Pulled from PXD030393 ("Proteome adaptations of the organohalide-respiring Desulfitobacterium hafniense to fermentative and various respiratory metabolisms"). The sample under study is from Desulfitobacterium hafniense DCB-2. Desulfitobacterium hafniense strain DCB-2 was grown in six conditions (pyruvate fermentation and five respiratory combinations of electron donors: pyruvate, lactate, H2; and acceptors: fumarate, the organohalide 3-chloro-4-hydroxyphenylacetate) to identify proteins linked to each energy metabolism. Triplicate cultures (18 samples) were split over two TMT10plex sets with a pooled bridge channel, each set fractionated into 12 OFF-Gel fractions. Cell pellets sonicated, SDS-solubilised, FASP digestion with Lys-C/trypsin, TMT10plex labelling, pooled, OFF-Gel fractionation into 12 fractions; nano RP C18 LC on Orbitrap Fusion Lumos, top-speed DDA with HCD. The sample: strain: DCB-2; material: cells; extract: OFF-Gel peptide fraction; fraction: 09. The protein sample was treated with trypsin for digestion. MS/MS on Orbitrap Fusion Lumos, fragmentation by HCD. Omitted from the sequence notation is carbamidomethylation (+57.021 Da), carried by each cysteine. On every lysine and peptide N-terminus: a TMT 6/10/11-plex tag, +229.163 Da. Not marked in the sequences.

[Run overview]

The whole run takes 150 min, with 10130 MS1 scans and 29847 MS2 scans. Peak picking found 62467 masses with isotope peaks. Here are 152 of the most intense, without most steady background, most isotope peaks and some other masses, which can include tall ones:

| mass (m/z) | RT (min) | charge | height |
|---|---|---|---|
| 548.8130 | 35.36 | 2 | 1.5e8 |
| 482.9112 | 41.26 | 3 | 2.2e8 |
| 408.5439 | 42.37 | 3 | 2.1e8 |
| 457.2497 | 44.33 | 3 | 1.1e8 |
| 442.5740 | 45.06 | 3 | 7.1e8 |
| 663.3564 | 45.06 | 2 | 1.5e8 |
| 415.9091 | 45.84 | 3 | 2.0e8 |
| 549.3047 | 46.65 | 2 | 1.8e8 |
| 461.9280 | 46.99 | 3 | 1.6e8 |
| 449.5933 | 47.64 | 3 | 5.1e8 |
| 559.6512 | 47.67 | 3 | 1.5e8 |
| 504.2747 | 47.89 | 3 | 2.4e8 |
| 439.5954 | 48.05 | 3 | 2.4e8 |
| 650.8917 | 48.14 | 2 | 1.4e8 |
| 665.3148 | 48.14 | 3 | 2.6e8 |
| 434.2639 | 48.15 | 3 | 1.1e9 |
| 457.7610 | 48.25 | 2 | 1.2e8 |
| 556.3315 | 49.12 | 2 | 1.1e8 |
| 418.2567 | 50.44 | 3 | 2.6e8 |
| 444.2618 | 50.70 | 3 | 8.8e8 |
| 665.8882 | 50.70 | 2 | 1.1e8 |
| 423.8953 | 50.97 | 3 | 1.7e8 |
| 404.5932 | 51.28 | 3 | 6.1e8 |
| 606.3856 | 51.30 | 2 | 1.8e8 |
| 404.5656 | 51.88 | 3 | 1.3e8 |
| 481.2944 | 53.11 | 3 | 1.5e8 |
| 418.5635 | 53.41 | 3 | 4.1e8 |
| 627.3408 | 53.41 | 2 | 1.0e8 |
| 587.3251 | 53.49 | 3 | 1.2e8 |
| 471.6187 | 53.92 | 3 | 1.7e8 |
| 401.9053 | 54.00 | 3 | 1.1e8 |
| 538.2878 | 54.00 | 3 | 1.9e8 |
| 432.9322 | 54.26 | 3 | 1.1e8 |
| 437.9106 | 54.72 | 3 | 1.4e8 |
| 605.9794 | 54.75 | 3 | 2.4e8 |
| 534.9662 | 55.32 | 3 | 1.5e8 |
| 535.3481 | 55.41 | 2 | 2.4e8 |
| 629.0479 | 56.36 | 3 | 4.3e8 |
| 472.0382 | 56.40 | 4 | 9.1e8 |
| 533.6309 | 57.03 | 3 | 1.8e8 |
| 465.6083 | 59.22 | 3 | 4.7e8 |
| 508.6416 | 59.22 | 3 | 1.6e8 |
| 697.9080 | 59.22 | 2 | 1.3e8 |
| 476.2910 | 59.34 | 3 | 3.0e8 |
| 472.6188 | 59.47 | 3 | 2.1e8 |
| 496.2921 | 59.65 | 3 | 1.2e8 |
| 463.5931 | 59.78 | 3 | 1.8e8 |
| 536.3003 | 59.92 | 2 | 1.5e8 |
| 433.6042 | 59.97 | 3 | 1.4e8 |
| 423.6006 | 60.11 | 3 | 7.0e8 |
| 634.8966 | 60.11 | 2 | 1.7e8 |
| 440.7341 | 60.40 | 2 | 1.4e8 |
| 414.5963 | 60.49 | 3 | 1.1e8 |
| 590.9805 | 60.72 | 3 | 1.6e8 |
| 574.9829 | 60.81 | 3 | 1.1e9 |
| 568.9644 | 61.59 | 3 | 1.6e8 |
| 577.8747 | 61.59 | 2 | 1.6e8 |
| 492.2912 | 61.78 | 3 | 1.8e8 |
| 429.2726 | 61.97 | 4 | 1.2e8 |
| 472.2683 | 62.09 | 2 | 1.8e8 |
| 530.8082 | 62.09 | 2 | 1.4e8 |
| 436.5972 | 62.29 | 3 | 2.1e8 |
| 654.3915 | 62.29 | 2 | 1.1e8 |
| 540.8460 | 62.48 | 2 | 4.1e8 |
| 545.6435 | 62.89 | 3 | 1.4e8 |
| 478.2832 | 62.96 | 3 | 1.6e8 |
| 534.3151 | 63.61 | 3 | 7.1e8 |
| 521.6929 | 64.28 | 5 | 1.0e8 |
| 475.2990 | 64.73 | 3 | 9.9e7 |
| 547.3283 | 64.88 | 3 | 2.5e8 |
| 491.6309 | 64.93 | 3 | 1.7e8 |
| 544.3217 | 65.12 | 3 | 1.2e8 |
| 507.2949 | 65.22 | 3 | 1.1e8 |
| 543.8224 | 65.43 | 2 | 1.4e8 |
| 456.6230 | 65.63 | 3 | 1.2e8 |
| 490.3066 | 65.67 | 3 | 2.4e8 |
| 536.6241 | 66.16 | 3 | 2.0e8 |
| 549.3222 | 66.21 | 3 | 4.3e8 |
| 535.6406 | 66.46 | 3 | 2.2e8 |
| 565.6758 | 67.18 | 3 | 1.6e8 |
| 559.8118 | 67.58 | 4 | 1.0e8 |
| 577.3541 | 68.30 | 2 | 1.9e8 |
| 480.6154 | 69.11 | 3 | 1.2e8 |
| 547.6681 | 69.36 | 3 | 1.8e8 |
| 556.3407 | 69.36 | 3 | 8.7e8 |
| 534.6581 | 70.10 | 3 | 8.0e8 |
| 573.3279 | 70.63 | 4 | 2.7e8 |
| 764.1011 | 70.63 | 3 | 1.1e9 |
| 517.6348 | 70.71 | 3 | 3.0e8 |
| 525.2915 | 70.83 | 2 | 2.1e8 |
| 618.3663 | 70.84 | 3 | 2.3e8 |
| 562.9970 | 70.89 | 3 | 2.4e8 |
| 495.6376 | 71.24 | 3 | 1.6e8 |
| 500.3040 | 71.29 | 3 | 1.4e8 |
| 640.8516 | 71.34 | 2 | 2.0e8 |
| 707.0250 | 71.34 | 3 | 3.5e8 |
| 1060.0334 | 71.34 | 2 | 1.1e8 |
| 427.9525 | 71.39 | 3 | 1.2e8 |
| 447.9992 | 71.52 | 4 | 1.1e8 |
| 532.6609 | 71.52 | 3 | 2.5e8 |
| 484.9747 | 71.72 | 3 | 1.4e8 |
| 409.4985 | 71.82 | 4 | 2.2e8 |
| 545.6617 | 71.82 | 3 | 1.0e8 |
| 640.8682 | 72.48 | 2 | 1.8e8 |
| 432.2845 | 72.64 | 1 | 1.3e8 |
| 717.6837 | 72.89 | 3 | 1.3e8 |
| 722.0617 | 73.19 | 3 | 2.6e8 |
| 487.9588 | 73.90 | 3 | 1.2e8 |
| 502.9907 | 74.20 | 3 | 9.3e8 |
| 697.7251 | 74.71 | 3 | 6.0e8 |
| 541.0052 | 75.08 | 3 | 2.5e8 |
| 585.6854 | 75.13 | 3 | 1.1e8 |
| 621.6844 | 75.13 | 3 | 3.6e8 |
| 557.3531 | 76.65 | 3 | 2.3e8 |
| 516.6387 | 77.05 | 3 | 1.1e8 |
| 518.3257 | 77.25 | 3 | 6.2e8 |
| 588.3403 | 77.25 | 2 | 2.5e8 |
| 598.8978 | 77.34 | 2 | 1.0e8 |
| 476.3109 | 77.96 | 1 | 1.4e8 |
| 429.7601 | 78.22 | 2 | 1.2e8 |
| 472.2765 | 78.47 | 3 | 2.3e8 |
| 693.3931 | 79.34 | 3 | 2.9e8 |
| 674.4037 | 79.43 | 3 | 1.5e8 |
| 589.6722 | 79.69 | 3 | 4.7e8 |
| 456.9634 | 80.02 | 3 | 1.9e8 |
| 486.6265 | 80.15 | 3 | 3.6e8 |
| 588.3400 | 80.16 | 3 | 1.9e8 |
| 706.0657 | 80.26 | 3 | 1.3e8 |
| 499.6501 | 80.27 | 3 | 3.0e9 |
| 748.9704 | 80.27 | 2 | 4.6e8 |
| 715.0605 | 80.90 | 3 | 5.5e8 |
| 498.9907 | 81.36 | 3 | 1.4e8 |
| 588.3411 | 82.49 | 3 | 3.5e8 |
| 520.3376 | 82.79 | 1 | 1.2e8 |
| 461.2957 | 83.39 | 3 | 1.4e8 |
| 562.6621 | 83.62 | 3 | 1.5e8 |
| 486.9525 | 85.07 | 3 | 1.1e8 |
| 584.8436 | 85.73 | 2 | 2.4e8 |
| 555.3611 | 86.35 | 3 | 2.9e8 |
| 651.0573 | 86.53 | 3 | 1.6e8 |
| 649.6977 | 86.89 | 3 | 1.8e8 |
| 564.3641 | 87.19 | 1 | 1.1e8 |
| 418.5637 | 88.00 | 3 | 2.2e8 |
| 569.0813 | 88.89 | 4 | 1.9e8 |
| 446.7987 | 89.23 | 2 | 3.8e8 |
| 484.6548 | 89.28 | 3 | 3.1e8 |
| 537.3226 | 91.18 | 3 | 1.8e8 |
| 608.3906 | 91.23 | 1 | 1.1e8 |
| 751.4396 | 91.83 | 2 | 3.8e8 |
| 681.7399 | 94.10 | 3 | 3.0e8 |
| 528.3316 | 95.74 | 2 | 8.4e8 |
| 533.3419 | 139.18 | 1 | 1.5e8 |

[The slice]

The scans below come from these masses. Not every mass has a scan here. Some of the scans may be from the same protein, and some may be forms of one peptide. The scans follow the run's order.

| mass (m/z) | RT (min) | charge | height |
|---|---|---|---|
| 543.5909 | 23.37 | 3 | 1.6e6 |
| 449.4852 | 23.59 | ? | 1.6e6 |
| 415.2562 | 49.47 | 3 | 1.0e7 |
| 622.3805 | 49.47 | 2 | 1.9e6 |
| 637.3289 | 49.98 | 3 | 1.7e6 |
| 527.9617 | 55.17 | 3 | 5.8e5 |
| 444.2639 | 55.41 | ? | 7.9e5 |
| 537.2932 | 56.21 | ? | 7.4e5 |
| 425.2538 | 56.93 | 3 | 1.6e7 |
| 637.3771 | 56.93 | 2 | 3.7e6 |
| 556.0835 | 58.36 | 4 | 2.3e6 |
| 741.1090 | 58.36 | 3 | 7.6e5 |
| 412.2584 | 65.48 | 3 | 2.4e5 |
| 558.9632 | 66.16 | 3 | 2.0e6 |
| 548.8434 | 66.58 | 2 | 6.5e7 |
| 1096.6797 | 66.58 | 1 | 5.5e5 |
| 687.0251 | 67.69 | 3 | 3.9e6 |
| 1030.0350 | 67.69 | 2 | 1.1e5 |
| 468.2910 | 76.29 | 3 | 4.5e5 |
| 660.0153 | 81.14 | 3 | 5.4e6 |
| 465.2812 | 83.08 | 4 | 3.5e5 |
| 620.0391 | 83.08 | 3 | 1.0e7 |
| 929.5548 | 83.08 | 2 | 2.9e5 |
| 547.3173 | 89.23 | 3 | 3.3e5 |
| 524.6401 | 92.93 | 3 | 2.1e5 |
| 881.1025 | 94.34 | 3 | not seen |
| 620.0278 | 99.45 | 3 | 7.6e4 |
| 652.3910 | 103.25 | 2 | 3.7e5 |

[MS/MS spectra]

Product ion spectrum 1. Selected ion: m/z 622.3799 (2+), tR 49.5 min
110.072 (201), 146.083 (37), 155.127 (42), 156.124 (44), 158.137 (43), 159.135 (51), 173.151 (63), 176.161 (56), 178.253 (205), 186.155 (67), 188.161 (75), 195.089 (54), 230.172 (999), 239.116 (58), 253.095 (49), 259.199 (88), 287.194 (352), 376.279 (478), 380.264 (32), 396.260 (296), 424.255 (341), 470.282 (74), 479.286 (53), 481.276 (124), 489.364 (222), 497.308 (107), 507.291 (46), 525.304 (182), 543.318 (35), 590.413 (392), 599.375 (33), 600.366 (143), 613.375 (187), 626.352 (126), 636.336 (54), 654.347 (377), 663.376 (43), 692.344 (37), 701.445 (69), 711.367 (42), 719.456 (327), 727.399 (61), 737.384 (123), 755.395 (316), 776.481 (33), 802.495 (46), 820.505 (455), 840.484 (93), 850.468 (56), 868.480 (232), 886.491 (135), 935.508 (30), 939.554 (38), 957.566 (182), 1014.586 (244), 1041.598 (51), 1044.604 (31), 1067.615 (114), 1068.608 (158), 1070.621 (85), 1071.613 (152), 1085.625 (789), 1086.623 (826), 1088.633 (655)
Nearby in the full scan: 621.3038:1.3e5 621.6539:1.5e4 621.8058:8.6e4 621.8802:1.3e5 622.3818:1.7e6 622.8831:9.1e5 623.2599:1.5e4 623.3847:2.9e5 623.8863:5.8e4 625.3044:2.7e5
Identified fragments:
y1+ +K 376.279
y2+ +L 489.364
y3+ +T 590.413
y4+ +E 719.456
y5+ +T 820.505
y6+ +H 957.566
y6++ 479.286
b1+ +G 287.194
b2+ +H 424.255
b3+ +T 525.304
b4+ +E 654.347
b5+ +T 755.395
b6+ +L 868.480
y4-H2O+ 701.445
y5-H2O+ 802.495
y6-H2O+ 939.554
y6-H2O++ 470.282
b3-H2O+ 507.291
b4-H2O+ 636.336
b5-H2O+ 737.384
b6-H2O+ 850.468
a1+ 259.199
a2+ 396.260
a3+ 497.308
a4+ 626.352
a5+ 727.399
a6+ 840.484
precursor-H2O++ 613.375
internal HT 239.116
imm H 110.072
intact tag 230.172
Assignment: GHTETLK [high]

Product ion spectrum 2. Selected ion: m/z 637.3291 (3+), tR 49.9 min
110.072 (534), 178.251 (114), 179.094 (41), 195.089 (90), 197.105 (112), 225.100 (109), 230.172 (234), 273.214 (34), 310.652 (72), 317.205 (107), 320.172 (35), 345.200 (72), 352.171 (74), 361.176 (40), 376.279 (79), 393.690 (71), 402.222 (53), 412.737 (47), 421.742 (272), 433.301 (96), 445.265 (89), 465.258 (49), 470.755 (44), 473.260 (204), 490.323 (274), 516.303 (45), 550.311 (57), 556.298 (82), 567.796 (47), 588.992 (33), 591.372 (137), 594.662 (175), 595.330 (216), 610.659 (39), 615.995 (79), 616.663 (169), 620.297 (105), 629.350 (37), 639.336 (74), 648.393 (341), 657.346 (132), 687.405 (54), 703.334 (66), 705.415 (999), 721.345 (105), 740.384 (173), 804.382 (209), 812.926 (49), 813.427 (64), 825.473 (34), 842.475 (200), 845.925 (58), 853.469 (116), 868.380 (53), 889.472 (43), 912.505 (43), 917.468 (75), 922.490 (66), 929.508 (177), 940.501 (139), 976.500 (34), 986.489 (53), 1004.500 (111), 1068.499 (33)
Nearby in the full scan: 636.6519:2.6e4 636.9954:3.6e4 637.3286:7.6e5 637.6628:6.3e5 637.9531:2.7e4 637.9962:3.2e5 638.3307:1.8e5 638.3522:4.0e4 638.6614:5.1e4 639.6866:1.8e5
Identified fragments:
y1+ +K 376.279
y2+ +G 433.301
y3+ +G 490.323
y4+ +T 591.372
y5+ +G 648.393
y6+ +G 705.415
y7+ +H 842.475
y7++ 421.742
y8+ +S 929.508
y8++ 465.258
b1+ +D 345.200
b2+ +G 402.222
b3+ +A 473.260
b4+ +M[Oxidation] 620.297
b5+ +T 721.345
b6+ +M[Oxidation] 868.380
b8+ +IS 1068.499
y6-H2O+ 687.405
y7-H2O++ 412.737
b4-CH4SO+ 556.298
b5-CH4SO+ 657.346
b5-H2O+ 703.334
b6-CH4SO+ 804.382
b7-CH4SO+ 917.468
b8-CH4SO+ 1004.500
a1+ 317.205
a3+ 445.265
precursor-CH4SO+++ 615.995
internal HG 195.089
internal SH-CO 197.105
internal SH 225.100
imm H 110.072
intact tag 230.172
Assignment: DGAM[Oxidation]TM[Oxidation]ISHGGTGGK [high]

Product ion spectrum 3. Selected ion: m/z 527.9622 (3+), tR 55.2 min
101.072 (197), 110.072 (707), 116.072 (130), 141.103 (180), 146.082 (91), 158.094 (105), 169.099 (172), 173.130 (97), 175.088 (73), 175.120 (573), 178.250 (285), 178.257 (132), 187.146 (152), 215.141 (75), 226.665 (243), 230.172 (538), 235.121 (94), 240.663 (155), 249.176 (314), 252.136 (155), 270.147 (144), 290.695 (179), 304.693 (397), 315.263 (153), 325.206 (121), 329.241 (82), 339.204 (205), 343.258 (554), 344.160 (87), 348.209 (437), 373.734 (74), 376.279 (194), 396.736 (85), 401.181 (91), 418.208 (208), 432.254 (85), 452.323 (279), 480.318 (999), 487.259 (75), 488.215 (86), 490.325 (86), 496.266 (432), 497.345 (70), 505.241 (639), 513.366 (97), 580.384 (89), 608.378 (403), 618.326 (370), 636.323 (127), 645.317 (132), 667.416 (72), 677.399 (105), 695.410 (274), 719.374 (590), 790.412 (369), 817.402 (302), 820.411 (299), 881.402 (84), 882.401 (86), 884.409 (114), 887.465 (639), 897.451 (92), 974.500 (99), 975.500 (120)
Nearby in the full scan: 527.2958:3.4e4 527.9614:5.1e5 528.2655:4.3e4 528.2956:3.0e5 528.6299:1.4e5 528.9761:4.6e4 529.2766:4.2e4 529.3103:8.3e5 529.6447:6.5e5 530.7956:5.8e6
Identified fragments:
y1+ +R 175.120
y4+ +GGE 418.208
y5+ +S 505.241
y6+ +L 618.326
y7+ +T 719.374
y8+ +A 790.412
y9+ +P 887.465
y10+ +S 974.500
b1+ +L 343.258
b2+ +H 480.318
b2++ 240.663
b3+ +Q 608.378
b3++ 304.693
b4+ +S 695.410
b4++ 348.209
b5++ +P 396.736
b6++ +A 432.254
y1-NH3+ 158.094
y3-NH3+ 344.160
y4-NH3+ 401.181
y5-NH3+ 488.215
b4-H2O+ 677.399
b4-H2O++ 339.204
a1+ 315.263
a2+ 452.323
a3+ 580.384
a4+ 667.416
internal PA-CO 141.103
internal PA 169.099
internal TL-CO 187.146
internal TL 215.141
internal PAT-H2O 252.136
internal PAT 270.147
imm Q 101.072
imm H 110.072
intact tag 230.172
y10+ iso1 975.500
Assignment: LHQSPATLSGGER [high]

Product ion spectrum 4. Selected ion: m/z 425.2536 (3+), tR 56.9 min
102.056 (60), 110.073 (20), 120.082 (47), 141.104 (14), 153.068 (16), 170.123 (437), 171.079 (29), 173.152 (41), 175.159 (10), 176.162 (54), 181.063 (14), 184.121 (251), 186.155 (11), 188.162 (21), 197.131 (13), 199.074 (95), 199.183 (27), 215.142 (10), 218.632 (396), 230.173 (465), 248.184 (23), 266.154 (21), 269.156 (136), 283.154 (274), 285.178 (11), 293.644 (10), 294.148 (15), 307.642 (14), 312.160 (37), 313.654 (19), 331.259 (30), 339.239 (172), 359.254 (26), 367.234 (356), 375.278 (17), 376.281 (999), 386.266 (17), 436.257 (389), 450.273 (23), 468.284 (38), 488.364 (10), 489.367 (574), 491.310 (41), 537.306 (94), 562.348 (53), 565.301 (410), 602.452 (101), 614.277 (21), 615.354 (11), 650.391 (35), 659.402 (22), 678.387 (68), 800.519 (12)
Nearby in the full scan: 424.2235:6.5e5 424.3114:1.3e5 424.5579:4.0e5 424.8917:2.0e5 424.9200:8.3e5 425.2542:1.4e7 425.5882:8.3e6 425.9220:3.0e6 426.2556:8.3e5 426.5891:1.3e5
Identified fragments:
y1+ +K 376.281
y2+ +D 491.310
y3+ +A 562.348
y4+ +P 659.402
b1+ +H 367.234
b1++ 184.121
b2+ +T 468.284
b3+ +F 615.354
y1-NH3+ 359.254
b2-H2O+ 450.273
a1+ 339.239
imm H 110.073
imm F 120.082
intact tag 230.173
Assignment: HTFPADK [high]

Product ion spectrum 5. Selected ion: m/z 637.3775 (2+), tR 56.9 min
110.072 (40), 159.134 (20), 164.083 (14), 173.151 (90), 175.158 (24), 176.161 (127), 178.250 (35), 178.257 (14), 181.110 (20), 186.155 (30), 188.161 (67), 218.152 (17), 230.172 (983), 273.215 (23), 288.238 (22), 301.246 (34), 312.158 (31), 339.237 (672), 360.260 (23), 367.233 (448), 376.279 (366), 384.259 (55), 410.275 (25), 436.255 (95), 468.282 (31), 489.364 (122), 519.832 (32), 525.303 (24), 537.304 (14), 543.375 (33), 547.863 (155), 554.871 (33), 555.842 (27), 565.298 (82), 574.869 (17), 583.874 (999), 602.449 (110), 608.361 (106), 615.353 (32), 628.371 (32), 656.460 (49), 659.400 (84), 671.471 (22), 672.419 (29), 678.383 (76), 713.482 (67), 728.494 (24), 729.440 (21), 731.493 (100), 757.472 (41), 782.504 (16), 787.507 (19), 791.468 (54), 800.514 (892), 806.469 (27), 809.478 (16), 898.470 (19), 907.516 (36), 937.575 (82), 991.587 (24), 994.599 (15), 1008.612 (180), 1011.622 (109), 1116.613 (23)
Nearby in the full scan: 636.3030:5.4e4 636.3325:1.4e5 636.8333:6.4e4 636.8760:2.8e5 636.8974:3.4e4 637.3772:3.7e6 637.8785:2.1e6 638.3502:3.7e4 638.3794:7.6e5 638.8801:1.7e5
Same neutral mass as scan 4, at another charge and at about the same time. The peaks in common include scan 4's b1+, b2+, b3+, y1+ and y4+.
Identified fragments:
y1+ +K 376.279
y4+ +PAD 659.400
y5+ +F 806.469
y6+ +T 907.516
b1+ +H 367.233
b2+ +T 468.282
b3+ +F 615.353
b6+ +PAD 898.470
a1+ 339.237
precursor-H2O++ 628.371
imm H 110.072
intact tag 230.172
Assignment: HTFPADK [fairly high]

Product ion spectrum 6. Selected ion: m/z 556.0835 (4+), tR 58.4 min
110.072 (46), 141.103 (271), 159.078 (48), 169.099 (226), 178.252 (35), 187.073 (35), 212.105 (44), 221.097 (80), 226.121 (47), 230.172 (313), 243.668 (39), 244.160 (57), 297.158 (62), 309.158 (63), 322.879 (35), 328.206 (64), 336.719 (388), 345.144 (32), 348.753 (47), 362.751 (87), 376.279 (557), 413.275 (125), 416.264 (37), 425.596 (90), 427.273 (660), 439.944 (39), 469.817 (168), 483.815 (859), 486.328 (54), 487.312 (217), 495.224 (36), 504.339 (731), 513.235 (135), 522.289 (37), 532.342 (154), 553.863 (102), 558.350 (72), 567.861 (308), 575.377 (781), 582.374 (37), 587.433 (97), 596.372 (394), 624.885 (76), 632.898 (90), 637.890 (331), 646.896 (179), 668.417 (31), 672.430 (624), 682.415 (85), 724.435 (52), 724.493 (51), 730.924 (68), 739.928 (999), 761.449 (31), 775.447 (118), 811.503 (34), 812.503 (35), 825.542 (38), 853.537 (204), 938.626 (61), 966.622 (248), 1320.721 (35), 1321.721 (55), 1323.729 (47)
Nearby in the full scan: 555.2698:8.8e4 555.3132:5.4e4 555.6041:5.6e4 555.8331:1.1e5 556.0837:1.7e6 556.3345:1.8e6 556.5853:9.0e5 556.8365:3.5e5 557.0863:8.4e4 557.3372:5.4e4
Identified fragments:
y1+ +K 376.279
y2+ +Q 504.339
y3+ +A 575.377
y4+ +P 672.430
y4++ 336.719
b1+ +K 587.433
b2+ +H 724.493
b2++ 362.751
b3+ +E 853.537
b3++ 427.273
b4+ +L 966.622
b4++ 483.815
b4+++ 322.879
b5++ +P 532.342
b6++ +A 567.861
b7++ +G 596.372
b8++ +T 646.896
b9++ +A 682.415
b10++ +D 739.928
b11++ +A 775.447
y2-H2O+ 486.328
y2-NH3+ 487.312
y2-NH3++ 244.160
y3-NH3+ 558.350
y4-NH3++ 328.206
b8-H2O++ 637.890
b10-H2O++ 730.924
a3+ 825.542
a4+ 938.626
internal PA-CO 141.103
internal GT 159.078
internal PA 169.099
internal AD 187.073
internal PAG 226.121
internal PAQ 297.158
internal GTAD 345.144
internal PAGTAD 513.235
imm H 110.072
intact tag 230.172
Assignment: KHELPAGTADAPAQK [high]

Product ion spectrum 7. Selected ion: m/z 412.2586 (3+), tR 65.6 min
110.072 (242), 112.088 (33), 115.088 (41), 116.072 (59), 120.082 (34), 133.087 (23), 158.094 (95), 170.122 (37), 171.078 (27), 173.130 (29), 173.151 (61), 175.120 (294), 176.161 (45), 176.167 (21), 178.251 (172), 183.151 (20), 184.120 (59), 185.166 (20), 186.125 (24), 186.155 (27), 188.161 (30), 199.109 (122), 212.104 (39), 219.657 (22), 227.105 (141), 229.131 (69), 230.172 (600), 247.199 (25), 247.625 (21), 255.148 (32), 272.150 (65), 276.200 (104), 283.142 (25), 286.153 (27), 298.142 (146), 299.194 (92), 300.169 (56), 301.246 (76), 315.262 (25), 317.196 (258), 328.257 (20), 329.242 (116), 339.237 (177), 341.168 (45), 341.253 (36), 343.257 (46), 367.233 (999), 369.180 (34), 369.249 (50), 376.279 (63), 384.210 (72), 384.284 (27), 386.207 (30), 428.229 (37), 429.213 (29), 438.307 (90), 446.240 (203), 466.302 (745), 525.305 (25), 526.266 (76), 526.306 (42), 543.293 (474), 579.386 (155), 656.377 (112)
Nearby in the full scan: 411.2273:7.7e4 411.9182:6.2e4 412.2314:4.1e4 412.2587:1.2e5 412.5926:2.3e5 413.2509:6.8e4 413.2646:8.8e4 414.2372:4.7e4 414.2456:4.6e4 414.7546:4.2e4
Identified fragments:
y1+ +R 175.120
y3+ +AA 317.196
y4+ +Q[Deamidated] 446.240
y5+ +P 543.293
y5++ 272.150
y6+ +L 656.377
b1+ +H 367.233
b1++ 184.120
b2+ +V 466.302
b3+ +I 579.386
y1-NH3+ 158.094
y2-NH3+ 229.131
y3-NH3+ 300.169
y4-H2O+ 428.229
y4-NH3+ 429.213
y5-NH3+ 526.266
a1+ 339.237
a2+ 438.307
internal PQ[Deamidated]-CO 199.109
internal PQ[Deamidated] 227.105
internal PQ[Deamidated]A 298.142
internal PQ[Deamidated]AA 369.180
imm H 110.072
imm R-NH3 112.088
intact tag 230.172
Assignment: HVILPQ[Deamidated]AAR [high]

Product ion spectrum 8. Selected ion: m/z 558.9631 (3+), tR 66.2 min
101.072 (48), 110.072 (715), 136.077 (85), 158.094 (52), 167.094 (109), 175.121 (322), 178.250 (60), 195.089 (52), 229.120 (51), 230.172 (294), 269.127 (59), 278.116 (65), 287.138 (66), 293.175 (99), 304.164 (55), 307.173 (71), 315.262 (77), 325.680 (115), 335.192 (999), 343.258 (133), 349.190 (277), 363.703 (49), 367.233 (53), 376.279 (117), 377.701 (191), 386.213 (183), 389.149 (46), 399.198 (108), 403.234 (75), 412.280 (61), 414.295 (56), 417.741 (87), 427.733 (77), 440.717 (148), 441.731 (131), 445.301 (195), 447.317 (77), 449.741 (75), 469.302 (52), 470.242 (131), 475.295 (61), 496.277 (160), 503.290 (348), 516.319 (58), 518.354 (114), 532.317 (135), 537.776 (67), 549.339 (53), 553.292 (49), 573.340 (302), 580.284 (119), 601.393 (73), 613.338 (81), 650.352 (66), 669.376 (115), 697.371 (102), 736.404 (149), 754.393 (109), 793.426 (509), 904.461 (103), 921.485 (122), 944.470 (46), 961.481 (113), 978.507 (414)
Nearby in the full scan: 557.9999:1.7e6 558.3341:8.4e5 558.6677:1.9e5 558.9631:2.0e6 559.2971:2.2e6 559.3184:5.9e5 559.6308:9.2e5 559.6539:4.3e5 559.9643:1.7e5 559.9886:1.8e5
Identified fragments:
y1+ +R 175.121
y2+ +E 304.164
y3+ +V 403.234
y4+ +L 516.319
y5+ +G 573.340
y6+ +Y 736.404
y7+ +G 793.426
y8+ +Q 921.485
y9+ +G 978.507
b1+ +L 343.258
b2+ +C 503.290
b4+ +GH 697.371
b4++ 349.190
b5+ +G 754.393
b5++ 377.701
b6++ +Q 441.731
b7++ +G 470.242
b9++ +YG 580.284
y1-NH3+ 158.094
y2-NH3+ 287.138
y8-NH3+ 904.461
y9-NH3+ 961.481
a1+ 315.262
a2+ 475.295
a3+ 532.317
a4+ 669.376
precursor-NH3+++ 553.292
internal GH-CO 167.094
internal GH 195.089
internal VE 229.120
internal GYG 278.116
imm Q 101.072
imm H 110.072
imm Y 136.077
intact tag 230.172
Assignment: LCGHGQGYGLVER [high]

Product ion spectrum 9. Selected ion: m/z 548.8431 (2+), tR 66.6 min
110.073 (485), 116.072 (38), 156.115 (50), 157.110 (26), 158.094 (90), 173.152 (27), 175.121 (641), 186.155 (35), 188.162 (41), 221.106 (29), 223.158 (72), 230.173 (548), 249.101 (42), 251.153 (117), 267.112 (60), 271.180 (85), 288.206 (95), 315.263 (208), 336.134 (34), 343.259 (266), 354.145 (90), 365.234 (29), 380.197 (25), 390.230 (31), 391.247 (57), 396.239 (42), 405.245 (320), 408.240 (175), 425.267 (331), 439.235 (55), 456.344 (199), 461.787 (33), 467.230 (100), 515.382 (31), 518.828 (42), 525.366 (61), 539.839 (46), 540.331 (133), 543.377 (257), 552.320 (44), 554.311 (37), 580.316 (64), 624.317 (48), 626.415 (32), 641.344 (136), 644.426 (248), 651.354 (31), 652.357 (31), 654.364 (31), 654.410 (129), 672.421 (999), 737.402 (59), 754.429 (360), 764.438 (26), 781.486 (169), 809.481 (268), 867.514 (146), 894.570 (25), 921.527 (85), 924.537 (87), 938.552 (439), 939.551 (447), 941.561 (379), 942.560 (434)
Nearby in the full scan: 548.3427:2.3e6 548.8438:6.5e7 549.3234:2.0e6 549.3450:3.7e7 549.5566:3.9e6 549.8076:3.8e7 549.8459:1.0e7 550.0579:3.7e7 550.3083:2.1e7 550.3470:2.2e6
Identified fragments:
y1+ +R 175.121
y2+ +L 288.206
y3+ +H 425.267
y4+ +E 554.311
y5+ +S 641.344
y6+ +L 754.429
b1+ +I 343.259
b2+ +L 456.344
b3+ +S 543.377
b4+ +E 672.421
b5+ +H 809.481
b5++ 405.245
b6++ +L 461.787
y1-H2O+ 157.110
y1-NH3+ 158.094
y2-NH3+ 271.180
y3-NH3+ 408.240
y5-NH3+ 624.317
y6-NH3+ 737.402
b3-H2O+ 525.366
b4-H2O+ 654.410
b5-H2O++ 396.239
a1+ 315.263
a3+ 515.382
a4+ 644.426
a5+ 781.486
precursor-H2O++ 539.839
precursor-NH3++ 540.331
internal HL-CO 223.158
internal EH-H2O 249.101
internal HL 251.153
internal EH 267.112
internal SEH-H2O 336.134
internal SEH 354.145
internal EHL 380.197
internal LSEH 467.230
imm H 110.073
intact tag 230.173
Assignment: ILSEHLR [high]

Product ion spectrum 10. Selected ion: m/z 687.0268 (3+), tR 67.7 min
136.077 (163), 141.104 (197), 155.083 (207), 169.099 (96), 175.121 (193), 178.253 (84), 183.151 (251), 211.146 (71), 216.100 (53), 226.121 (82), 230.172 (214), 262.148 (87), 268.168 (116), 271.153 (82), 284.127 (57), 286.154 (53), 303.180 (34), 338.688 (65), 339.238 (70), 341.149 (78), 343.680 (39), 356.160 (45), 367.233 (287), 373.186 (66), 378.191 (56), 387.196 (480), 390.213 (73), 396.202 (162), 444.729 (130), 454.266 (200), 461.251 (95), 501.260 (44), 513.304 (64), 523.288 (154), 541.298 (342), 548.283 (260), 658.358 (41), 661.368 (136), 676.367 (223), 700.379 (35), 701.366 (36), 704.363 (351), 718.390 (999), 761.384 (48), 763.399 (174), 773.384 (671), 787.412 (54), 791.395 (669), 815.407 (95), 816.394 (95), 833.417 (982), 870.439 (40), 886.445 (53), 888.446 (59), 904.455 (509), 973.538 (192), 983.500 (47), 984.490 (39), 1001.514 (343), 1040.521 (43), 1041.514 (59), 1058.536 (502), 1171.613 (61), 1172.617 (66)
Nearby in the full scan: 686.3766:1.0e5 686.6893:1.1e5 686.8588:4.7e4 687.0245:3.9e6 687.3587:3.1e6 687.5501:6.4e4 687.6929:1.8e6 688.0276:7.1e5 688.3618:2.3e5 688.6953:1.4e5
Identified fragments:
y1+ +R 175.121
y2+ +Q 303.180
y3+ +S 390.213
y4+ +A 461.251
y5+ +S 548.283
y6+ +L 661.368
y7+ +G 718.390
y8+ +N[Deamidated] 833.417
y9+ +A 904.455
y10++ +P 501.260
y12+ +LG 1171.613
b1+ +H 367.233
b2+ +S 454.266
b3+ +S 541.298
b3++ 271.153
b4+ +Y 704.363
b5+ +S 791.395
b5++ 396.202
b6+ +P 888.446
b6++ 444.729
y2-NH3+ 286.154
y3-NH3+ 373.186
y7-H2O+ 700.379
y7-NH3+ 701.366
y8-H2O+ 815.407
y8-NH3+ 816.394
y9-H2O+ 886.445
y10-H2O+ 983.500
y10-NH3+ 984.490
y11-H2O+ 1040.521
y11-NH3+ 1041.514
b3-H2O+ 523.288
b3-H2O++ 262.148
b4-H2O++ 343.680
b5-H2O+ 773.384
b5-H2O++ 387.196
b6-H2O+ 870.439
a1+ 339.238
a3+ 513.304
a4+ 676.367
a5+ 763.399
internal PA-CO 141.104
internal GP 155.083
internal PA 169.099
internal PL-CO 183.151
internal PL 211.146
internal SQ 216.100
internal GPA 226.121
internal PLG 268.168
internal PAN[Deamidated] 284.127
internal GPAN[Deamidated] 341.149
imm Y 136.077
intact tag 230.172
y12+ iso1 1172.617
Assignment: HSSYSPLGPAN[Deamidated]GLSASQR [high]

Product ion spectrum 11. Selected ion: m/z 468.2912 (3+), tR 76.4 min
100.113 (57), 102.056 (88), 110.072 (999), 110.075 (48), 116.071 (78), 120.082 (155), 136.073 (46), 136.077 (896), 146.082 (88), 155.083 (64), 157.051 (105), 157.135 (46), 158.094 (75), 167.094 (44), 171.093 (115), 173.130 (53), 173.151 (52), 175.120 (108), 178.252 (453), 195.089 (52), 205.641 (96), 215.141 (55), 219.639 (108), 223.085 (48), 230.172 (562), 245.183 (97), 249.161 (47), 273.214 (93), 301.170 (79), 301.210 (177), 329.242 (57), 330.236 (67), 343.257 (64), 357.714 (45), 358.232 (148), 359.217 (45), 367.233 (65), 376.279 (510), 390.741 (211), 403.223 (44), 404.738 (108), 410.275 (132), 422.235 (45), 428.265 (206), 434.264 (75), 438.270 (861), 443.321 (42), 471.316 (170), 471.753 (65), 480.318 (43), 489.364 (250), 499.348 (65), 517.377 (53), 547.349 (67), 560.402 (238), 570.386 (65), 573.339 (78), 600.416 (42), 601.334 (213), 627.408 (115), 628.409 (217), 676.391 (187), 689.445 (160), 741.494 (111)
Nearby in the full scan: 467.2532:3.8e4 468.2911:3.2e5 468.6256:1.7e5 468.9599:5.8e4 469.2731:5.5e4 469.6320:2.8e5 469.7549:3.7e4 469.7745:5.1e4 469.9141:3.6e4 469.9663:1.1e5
Identified fragments:
y1+ +K 376.279
y2+ +L 489.364
y2++ 245.183
y3+ +A 560.402
y4+ +E 689.445
b1+ +A 301.210
b2+ +H 438.270
b2++ 219.639
b3+ +Y 601.334
b3++ 301.170
b4++ +L 357.714
b5++ +E 422.235
a1+ 273.214
a2+ 410.275
a3+ 573.339
imm E 102.056
imm H 110.072
imm Y 136.077
intact tag 230.172
Assignment: AHYLEALK [high]

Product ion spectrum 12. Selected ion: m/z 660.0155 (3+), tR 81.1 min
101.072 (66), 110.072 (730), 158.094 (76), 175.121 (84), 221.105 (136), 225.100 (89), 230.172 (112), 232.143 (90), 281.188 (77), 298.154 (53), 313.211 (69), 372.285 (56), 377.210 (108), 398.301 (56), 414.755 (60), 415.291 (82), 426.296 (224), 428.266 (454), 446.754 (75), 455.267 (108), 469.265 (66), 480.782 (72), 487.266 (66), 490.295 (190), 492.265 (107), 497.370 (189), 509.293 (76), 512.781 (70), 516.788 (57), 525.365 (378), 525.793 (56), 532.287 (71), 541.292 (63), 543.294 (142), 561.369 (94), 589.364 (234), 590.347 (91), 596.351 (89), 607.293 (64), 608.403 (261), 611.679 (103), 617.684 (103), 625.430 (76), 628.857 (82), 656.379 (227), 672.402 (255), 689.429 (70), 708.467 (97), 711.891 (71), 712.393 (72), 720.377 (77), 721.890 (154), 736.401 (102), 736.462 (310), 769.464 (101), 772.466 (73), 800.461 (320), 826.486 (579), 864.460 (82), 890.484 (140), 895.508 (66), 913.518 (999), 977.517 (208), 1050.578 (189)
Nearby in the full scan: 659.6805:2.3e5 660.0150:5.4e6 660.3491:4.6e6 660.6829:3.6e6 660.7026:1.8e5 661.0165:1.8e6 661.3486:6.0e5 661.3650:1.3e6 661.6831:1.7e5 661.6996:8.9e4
Identified fragments:
y1+ +R 175.121
y2+ +G 232.143
y4+ +LM[Oxidation] 492.265
y5+ +D 607.293
y6+ +L 720.377
y8+ +GL 890.484
y9+ +S 977.517
b4+ 736.401
b5+ +Q 864.460
y1-NH3+ 158.094
y4-CH4SO+ 428.266
y5-CH4SO+ 543.294
y6-CH4SO+ 656.379
y7-CH4SO+ 769.464
y8-CH4SO+ 826.486
y9-CH4SO+ 913.518
y10-CH4SO+ 1050.578
imm Q 101.072
imm H 110.072
intact tag 230.172
Assignment: M[Dioxidation]LVMQHSGLLDLM[Oxidation]GR [low]; MLVM[Dioxidation]QHSGLLDLM[Oxidation]GR [very low]

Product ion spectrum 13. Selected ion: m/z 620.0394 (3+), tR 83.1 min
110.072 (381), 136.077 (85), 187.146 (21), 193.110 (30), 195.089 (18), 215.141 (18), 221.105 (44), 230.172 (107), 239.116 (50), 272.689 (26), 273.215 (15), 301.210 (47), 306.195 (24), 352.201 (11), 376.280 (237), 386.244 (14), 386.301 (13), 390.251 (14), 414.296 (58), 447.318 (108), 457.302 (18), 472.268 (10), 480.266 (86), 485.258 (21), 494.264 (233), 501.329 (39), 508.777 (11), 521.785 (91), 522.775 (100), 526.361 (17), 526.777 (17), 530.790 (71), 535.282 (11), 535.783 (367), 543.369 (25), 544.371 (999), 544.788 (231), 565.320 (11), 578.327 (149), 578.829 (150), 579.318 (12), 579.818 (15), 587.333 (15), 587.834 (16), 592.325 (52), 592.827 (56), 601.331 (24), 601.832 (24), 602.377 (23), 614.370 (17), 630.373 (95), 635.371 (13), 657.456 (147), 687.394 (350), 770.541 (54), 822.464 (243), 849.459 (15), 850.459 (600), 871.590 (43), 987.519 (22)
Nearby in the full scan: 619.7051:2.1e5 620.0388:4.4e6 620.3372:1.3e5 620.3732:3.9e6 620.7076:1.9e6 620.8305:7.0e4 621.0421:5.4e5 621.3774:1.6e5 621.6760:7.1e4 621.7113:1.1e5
Identified fragments:
y1+ +K 376.280
y2+ +A 447.318
y3+ +P 544.371
y3++ 272.689
y4+ +I 657.456
y5+ +L 770.541
y6+ +T 871.590
b1+ +A 301.210
b2+ +I 414.296
b3+ +S 501.329
b4+ +E 630.373
b5+ +G 687.394
b6+ +Y 850.459
b7+ +H 987.519
b7++ 494.264
b8++ +T 544.788
b9++ +L 601.331
y3-H2O+ 526.361
b7-H2O++ 485.258
b8-H2O++ 535.783
b9-H2O++ 592.325
a1+ 273.215
a2+ 386.301
a4+ 602.377
a6+ 822.464
internal TL-CO 187.146
internal TL 215.141
internal HT-H2O 221.105
internal HT 239.116
internal HTL 352.201
imm H 110.072
imm Y 136.077
intact tag 230.172
b9-H2O++ iso1 592.827
b9++ iso1 601.832
Assignment: AISEGYHTLIPAK [high]

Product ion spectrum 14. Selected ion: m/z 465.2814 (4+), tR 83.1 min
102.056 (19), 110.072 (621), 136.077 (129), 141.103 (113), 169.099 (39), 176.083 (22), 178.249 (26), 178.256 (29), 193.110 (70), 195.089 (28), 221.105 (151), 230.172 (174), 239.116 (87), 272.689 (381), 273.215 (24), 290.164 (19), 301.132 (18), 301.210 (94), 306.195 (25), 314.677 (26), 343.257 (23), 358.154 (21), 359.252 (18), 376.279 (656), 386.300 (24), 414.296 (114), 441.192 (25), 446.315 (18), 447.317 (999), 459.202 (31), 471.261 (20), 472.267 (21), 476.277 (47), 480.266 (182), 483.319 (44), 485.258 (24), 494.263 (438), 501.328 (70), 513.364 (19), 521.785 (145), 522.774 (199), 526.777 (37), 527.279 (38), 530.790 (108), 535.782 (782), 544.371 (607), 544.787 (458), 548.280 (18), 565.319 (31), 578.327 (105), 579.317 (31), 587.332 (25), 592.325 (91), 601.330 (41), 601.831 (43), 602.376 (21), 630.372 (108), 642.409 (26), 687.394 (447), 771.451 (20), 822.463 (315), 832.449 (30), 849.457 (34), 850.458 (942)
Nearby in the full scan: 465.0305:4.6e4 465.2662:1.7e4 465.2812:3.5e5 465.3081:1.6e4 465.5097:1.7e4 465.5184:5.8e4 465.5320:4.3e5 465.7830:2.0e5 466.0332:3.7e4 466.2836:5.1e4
Same neutral mass as scan 13, at another charge and at about the same time. Recurring here: scan 13's b6+, b7++, b8++, b9++, y1+, y2+, y3+ and y3++.
Identified fragments:
y1+ +K 376.279
y2+ +A 447.317
y3+ +P 544.371
y3++ 272.689
b1+ +A 301.210
b2+ +I 414.296
b3+ +S 501.328
b4+ +E 630.372
b5+ +G 687.394
b6+ +Y 850.458
b7++ +H 494.263
b8++ +T 544.787
b9++ +L 601.330
y1-NH3+ 359.252
b3-H2O+ 483.319
b6-H2O+ 832.449
b7-H2O++ 485.258
b8-H2O++ 535.782
b9-H2O++ 592.325
a1+ 273.215
a2+ 386.300
a4+ 602.376
a6+ 822.463
internal PA-CO 141.103
internal PA 169.099
internal HT-H2O 221.105
internal HT 239.116
internal YH 301.132
internal GYH 358.154
internal GYHT 459.202
imm E 102.056
imm H 110.072
imm Y 136.077
intact tag 230.172
b9++ iso1 601.831
Assignment: AISEGYHTLIPAK [high]

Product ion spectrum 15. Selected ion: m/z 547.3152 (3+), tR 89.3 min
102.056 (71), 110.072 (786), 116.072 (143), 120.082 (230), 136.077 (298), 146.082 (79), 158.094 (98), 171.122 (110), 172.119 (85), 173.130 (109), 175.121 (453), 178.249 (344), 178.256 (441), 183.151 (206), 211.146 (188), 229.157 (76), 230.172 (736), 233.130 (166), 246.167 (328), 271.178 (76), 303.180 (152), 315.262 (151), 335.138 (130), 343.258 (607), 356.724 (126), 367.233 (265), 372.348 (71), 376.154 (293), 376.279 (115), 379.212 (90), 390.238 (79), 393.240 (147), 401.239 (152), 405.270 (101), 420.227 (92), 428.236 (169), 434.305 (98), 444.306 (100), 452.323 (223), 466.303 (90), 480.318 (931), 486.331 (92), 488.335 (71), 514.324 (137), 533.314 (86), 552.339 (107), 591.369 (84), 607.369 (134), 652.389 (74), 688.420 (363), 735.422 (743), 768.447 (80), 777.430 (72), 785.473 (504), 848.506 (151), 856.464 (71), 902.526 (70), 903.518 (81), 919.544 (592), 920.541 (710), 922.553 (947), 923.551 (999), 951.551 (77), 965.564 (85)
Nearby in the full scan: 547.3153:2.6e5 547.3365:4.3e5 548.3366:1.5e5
Identified fragments:
y1+ +R 175.121
y3+ +GF 379.212
y5+ +LV 591.369
y6+ +P 688.420
y7+ +P 785.473
y7++ 393.240
b1+ +L 343.258
b2+ +H 480.318
b5++ +PYD 428.236
y1-NH3+ 158.094
y7-NH3+ 768.447
a1+ 315.262
a2+ 452.323
internal PYD 376.154
imm H 110.072
imm F 120.082
imm Y 136.077
intact tag 230.172
Assignment: LHPYDPPLVGFR [high]

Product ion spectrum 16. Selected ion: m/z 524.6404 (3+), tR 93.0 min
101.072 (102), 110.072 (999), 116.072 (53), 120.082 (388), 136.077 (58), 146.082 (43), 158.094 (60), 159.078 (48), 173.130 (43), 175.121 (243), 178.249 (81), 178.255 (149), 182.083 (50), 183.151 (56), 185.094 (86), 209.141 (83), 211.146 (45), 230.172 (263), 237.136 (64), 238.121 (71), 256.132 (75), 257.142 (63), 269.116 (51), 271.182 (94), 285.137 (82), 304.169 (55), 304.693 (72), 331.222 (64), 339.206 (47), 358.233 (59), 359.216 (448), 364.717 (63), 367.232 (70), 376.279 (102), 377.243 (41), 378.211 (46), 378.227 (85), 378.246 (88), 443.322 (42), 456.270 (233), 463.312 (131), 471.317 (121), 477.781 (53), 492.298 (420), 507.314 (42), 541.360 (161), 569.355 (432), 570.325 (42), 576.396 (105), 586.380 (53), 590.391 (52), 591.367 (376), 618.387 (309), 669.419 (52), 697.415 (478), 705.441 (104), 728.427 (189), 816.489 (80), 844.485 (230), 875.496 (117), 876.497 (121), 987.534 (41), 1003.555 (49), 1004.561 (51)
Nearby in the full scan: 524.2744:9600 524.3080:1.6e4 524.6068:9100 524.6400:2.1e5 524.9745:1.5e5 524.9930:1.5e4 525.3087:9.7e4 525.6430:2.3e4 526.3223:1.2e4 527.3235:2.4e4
Identified fragments:
y1+ +R 175.121
y4+ +GFI 492.298
y5+ +V 591.367
y6+ +H 728.427
y6++ 364.717
y7+ +F 875.496
y8+ +Q 1003.555
b1+ +E 359.216
b2+ +P 456.270
b3+ +I 569.355
b4+ +Q 697.415
b5+ +F 844.485
y1-NH3+ 158.094
y2-NH3+ 271.182
a1+ 331.222
a3+ 541.360
a4+ 669.419
a5+ 816.489
internal PI-CO 183.151
internal HV-CO 209.141
internal PI 211.146
internal HV 237.136
internal FH-CO 257.142
internal FH 285.137
internal VGF 304.169
internal PIQ 339.206
imm Q 101.072
imm H 110.072
imm F 120.082
intact tag 230.172
y7+ iso1 876.497
y8+ iso1 1004.561
Assignment: EPIQFHVGFIR [high]

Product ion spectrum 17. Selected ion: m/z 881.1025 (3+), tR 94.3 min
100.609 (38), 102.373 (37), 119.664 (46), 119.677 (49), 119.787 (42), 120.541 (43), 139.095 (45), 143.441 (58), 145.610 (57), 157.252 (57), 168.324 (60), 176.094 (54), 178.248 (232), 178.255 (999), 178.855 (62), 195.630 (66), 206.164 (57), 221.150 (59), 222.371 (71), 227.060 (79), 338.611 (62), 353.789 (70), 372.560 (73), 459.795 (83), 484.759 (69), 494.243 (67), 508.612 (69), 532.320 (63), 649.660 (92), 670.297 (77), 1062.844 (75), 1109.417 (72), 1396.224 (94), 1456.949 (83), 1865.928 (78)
Identified fragments: none
Assignment: unidentified

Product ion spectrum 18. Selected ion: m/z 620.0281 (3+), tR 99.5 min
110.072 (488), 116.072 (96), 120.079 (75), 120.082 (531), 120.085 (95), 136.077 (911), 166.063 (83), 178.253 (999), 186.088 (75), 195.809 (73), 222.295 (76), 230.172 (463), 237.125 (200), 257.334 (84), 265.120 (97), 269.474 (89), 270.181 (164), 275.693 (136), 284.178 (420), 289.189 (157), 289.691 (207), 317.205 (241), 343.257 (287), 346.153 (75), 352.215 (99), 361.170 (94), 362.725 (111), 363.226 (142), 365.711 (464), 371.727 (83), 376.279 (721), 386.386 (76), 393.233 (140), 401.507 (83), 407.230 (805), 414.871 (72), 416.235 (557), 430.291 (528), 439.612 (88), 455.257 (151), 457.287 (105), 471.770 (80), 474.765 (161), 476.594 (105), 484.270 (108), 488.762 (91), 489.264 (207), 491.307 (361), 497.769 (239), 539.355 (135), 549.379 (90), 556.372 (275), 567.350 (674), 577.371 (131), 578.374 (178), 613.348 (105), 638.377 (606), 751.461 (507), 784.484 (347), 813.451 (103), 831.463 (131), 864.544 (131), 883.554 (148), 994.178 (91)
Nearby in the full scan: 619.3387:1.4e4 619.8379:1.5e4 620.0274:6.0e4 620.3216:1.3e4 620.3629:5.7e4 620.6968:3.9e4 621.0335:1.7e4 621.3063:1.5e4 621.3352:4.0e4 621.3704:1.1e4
Identified fragments:
y1+ +K 376.279
y2+ +D 491.307
y3+ +F 638.377
y4+ +L 751.461
y5+ +L 864.544
b1+ +S 317.205
b2+ +L 430.291
b3+ +H 567.350
b3++ 284.178
b4++ +Y 365.711
b5+ +T 831.463
b5++ 416.235
b6++ +Y 497.769
b5-H2O+ 813.451
b5-H2O++ 407.230
b6-H2O++ 488.762
a3+ 539.355
internal YT-CO 237.125
internal YT 265.120
imm H 110.072
imm F 120.082
imm Y 136.077
intact tag 230.172
Assignment: SLHYTYLLFDK [high]

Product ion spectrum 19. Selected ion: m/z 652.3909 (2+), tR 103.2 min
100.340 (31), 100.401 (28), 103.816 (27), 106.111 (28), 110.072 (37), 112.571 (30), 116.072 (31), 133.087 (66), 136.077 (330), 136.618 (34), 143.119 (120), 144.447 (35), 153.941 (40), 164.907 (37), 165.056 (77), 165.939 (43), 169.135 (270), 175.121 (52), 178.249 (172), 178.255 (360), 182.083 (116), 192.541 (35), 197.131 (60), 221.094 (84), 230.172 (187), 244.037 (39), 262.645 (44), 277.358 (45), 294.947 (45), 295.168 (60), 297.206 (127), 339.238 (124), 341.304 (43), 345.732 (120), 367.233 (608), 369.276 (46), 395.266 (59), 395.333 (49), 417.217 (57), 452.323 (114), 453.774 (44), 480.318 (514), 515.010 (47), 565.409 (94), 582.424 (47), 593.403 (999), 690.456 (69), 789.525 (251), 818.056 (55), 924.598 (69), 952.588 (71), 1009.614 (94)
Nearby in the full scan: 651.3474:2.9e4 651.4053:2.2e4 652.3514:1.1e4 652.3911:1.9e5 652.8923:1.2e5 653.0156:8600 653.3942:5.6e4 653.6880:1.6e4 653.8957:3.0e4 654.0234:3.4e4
Identified fragments:
y1+ +Y 182.083
y2+ +L 295.168
b1+ +H 367.233
b2+ +I 480.318
b3+ +L 593.403
b4+ +P 690.456
b4++ 345.732
b5+ +V 789.525
b5++ 395.266
b6+ +Y 952.588
b7+ +G 1009.614
a1+ 339.238
a2+ 452.323
a3+ 565.409
a6+ 924.598
internal PV-CO 169.135
internal PV 197.131
internal YG 221.094
internal PVYG 417.217
imm H 110.072
imm Y 136.077
intact tag 230.172
Assignment: HILPVYGLY [high]

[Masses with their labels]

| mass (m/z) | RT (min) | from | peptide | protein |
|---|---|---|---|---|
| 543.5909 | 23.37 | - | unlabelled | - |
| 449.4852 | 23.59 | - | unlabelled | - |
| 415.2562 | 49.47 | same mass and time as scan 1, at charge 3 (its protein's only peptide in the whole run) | GHTETLK | Stage 0 sporulation protein A homolog (B8FZY3) (rests on one peptide) |
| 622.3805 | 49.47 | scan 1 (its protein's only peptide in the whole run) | GHTETLK | Stage 0 sporulation protein A homolog (B8FZY3) (rests on one peptide) |
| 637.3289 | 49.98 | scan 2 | DGAM[Oxidation]TM[Oxidation]ISHGGTGGK | Peptidase M24 (B8FQF3) |
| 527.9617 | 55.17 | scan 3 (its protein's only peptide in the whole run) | LHQSPATLSGGER | ABC transporter related (B8FYH2) (rests on one peptide) |
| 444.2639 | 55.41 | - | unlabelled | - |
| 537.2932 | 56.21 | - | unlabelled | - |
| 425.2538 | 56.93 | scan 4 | HTFPADK | Arylsulfotransferase (B8FRJ0) |
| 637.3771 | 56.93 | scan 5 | HTFPADK | Arylsulfotransferase (B8FRJ0) |
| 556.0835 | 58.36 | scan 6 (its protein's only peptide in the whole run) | KHELPAGTADAPAQK | Major facilitator superfamily MFS_1 (B8FW99) (rests on one peptide) |
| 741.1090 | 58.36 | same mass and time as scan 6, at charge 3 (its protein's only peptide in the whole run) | KHELPAGTADAPAQK | Major facilitator superfamily MFS_1 (B8FW99) (rests on one peptide) |
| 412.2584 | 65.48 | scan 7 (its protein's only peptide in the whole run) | HVILPQ[Deamidated]AAR | Polar amino acid ABC transporter, inner membrane subunit (B8FZN0) (rests on one peptide) |
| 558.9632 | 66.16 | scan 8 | LCGHGQGYGLVER | Peptidase M24 (B8FQF3) |
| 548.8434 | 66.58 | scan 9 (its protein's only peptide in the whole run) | ILSEHLR | rpoA (rests on one peptide) |
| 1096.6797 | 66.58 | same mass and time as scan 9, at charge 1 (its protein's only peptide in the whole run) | ILSEHLR | rpoA (rests on one peptide) |
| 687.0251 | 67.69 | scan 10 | HSSYSPLGPAN[Deamidated]GLSASQR | mutL |
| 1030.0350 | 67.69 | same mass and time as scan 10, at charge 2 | HSSYSPLGPAN[Deamidated]GLSASQR | mutL |
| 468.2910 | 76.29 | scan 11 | AHYLEALK | Nickel-dependent hydrogenase large subunit (B8G2D8) |
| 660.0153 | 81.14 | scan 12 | M[Dioxidation]LVMQHSGLLDLM[Oxidation]GR (only a guess) | Nickel-dependent hydrogenase large subunit (B8G2D8), if the peptide is right |
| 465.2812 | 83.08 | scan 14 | AISEGYHTLIPAK | mutL |
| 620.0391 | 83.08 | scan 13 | AISEGYHTLIPAK | mutL |
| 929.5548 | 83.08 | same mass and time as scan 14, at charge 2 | AISEGYHTLIPAK | mutL |
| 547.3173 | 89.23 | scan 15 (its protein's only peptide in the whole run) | LHPYDPPLVGFR | Oxidoreductase/nitrogenase component 1 (B8FQH1) (rests on one peptide) |
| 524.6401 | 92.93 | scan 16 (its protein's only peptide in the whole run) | EPIQFHVGFIR | Transcriptional regulator, LysR family (B8G0M4) (rests on one peptide) |
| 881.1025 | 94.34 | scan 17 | unlabelled | - |
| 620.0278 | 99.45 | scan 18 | SLHYTYLLFDK | Peptidase M24 (B8FQF3) |
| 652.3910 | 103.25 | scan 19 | HILPVYGLY | Arylsulfotransferase (B8FRJ0) |

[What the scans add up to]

- Scans 2, 8 and 18: 3 peptides of Peptidase M24 (Dhaf_1797, B8FQF3). These scans cover residues 59-84 and 323-335 of its 391 residues.
- Scans 4, 5 and 19: 2 peptides of Arylsulfotransferase (Dhaf_3734, B8FRJ0). These scans cover residues 78-84 and 86-94 of its 628 residues.
- Scans 10, 13 and 14: 2 peptides of DNA mismatch repair protein MutL (mutL, B8FWE6). These scans cover residues 268-280 and 385-402 of its 730 residues.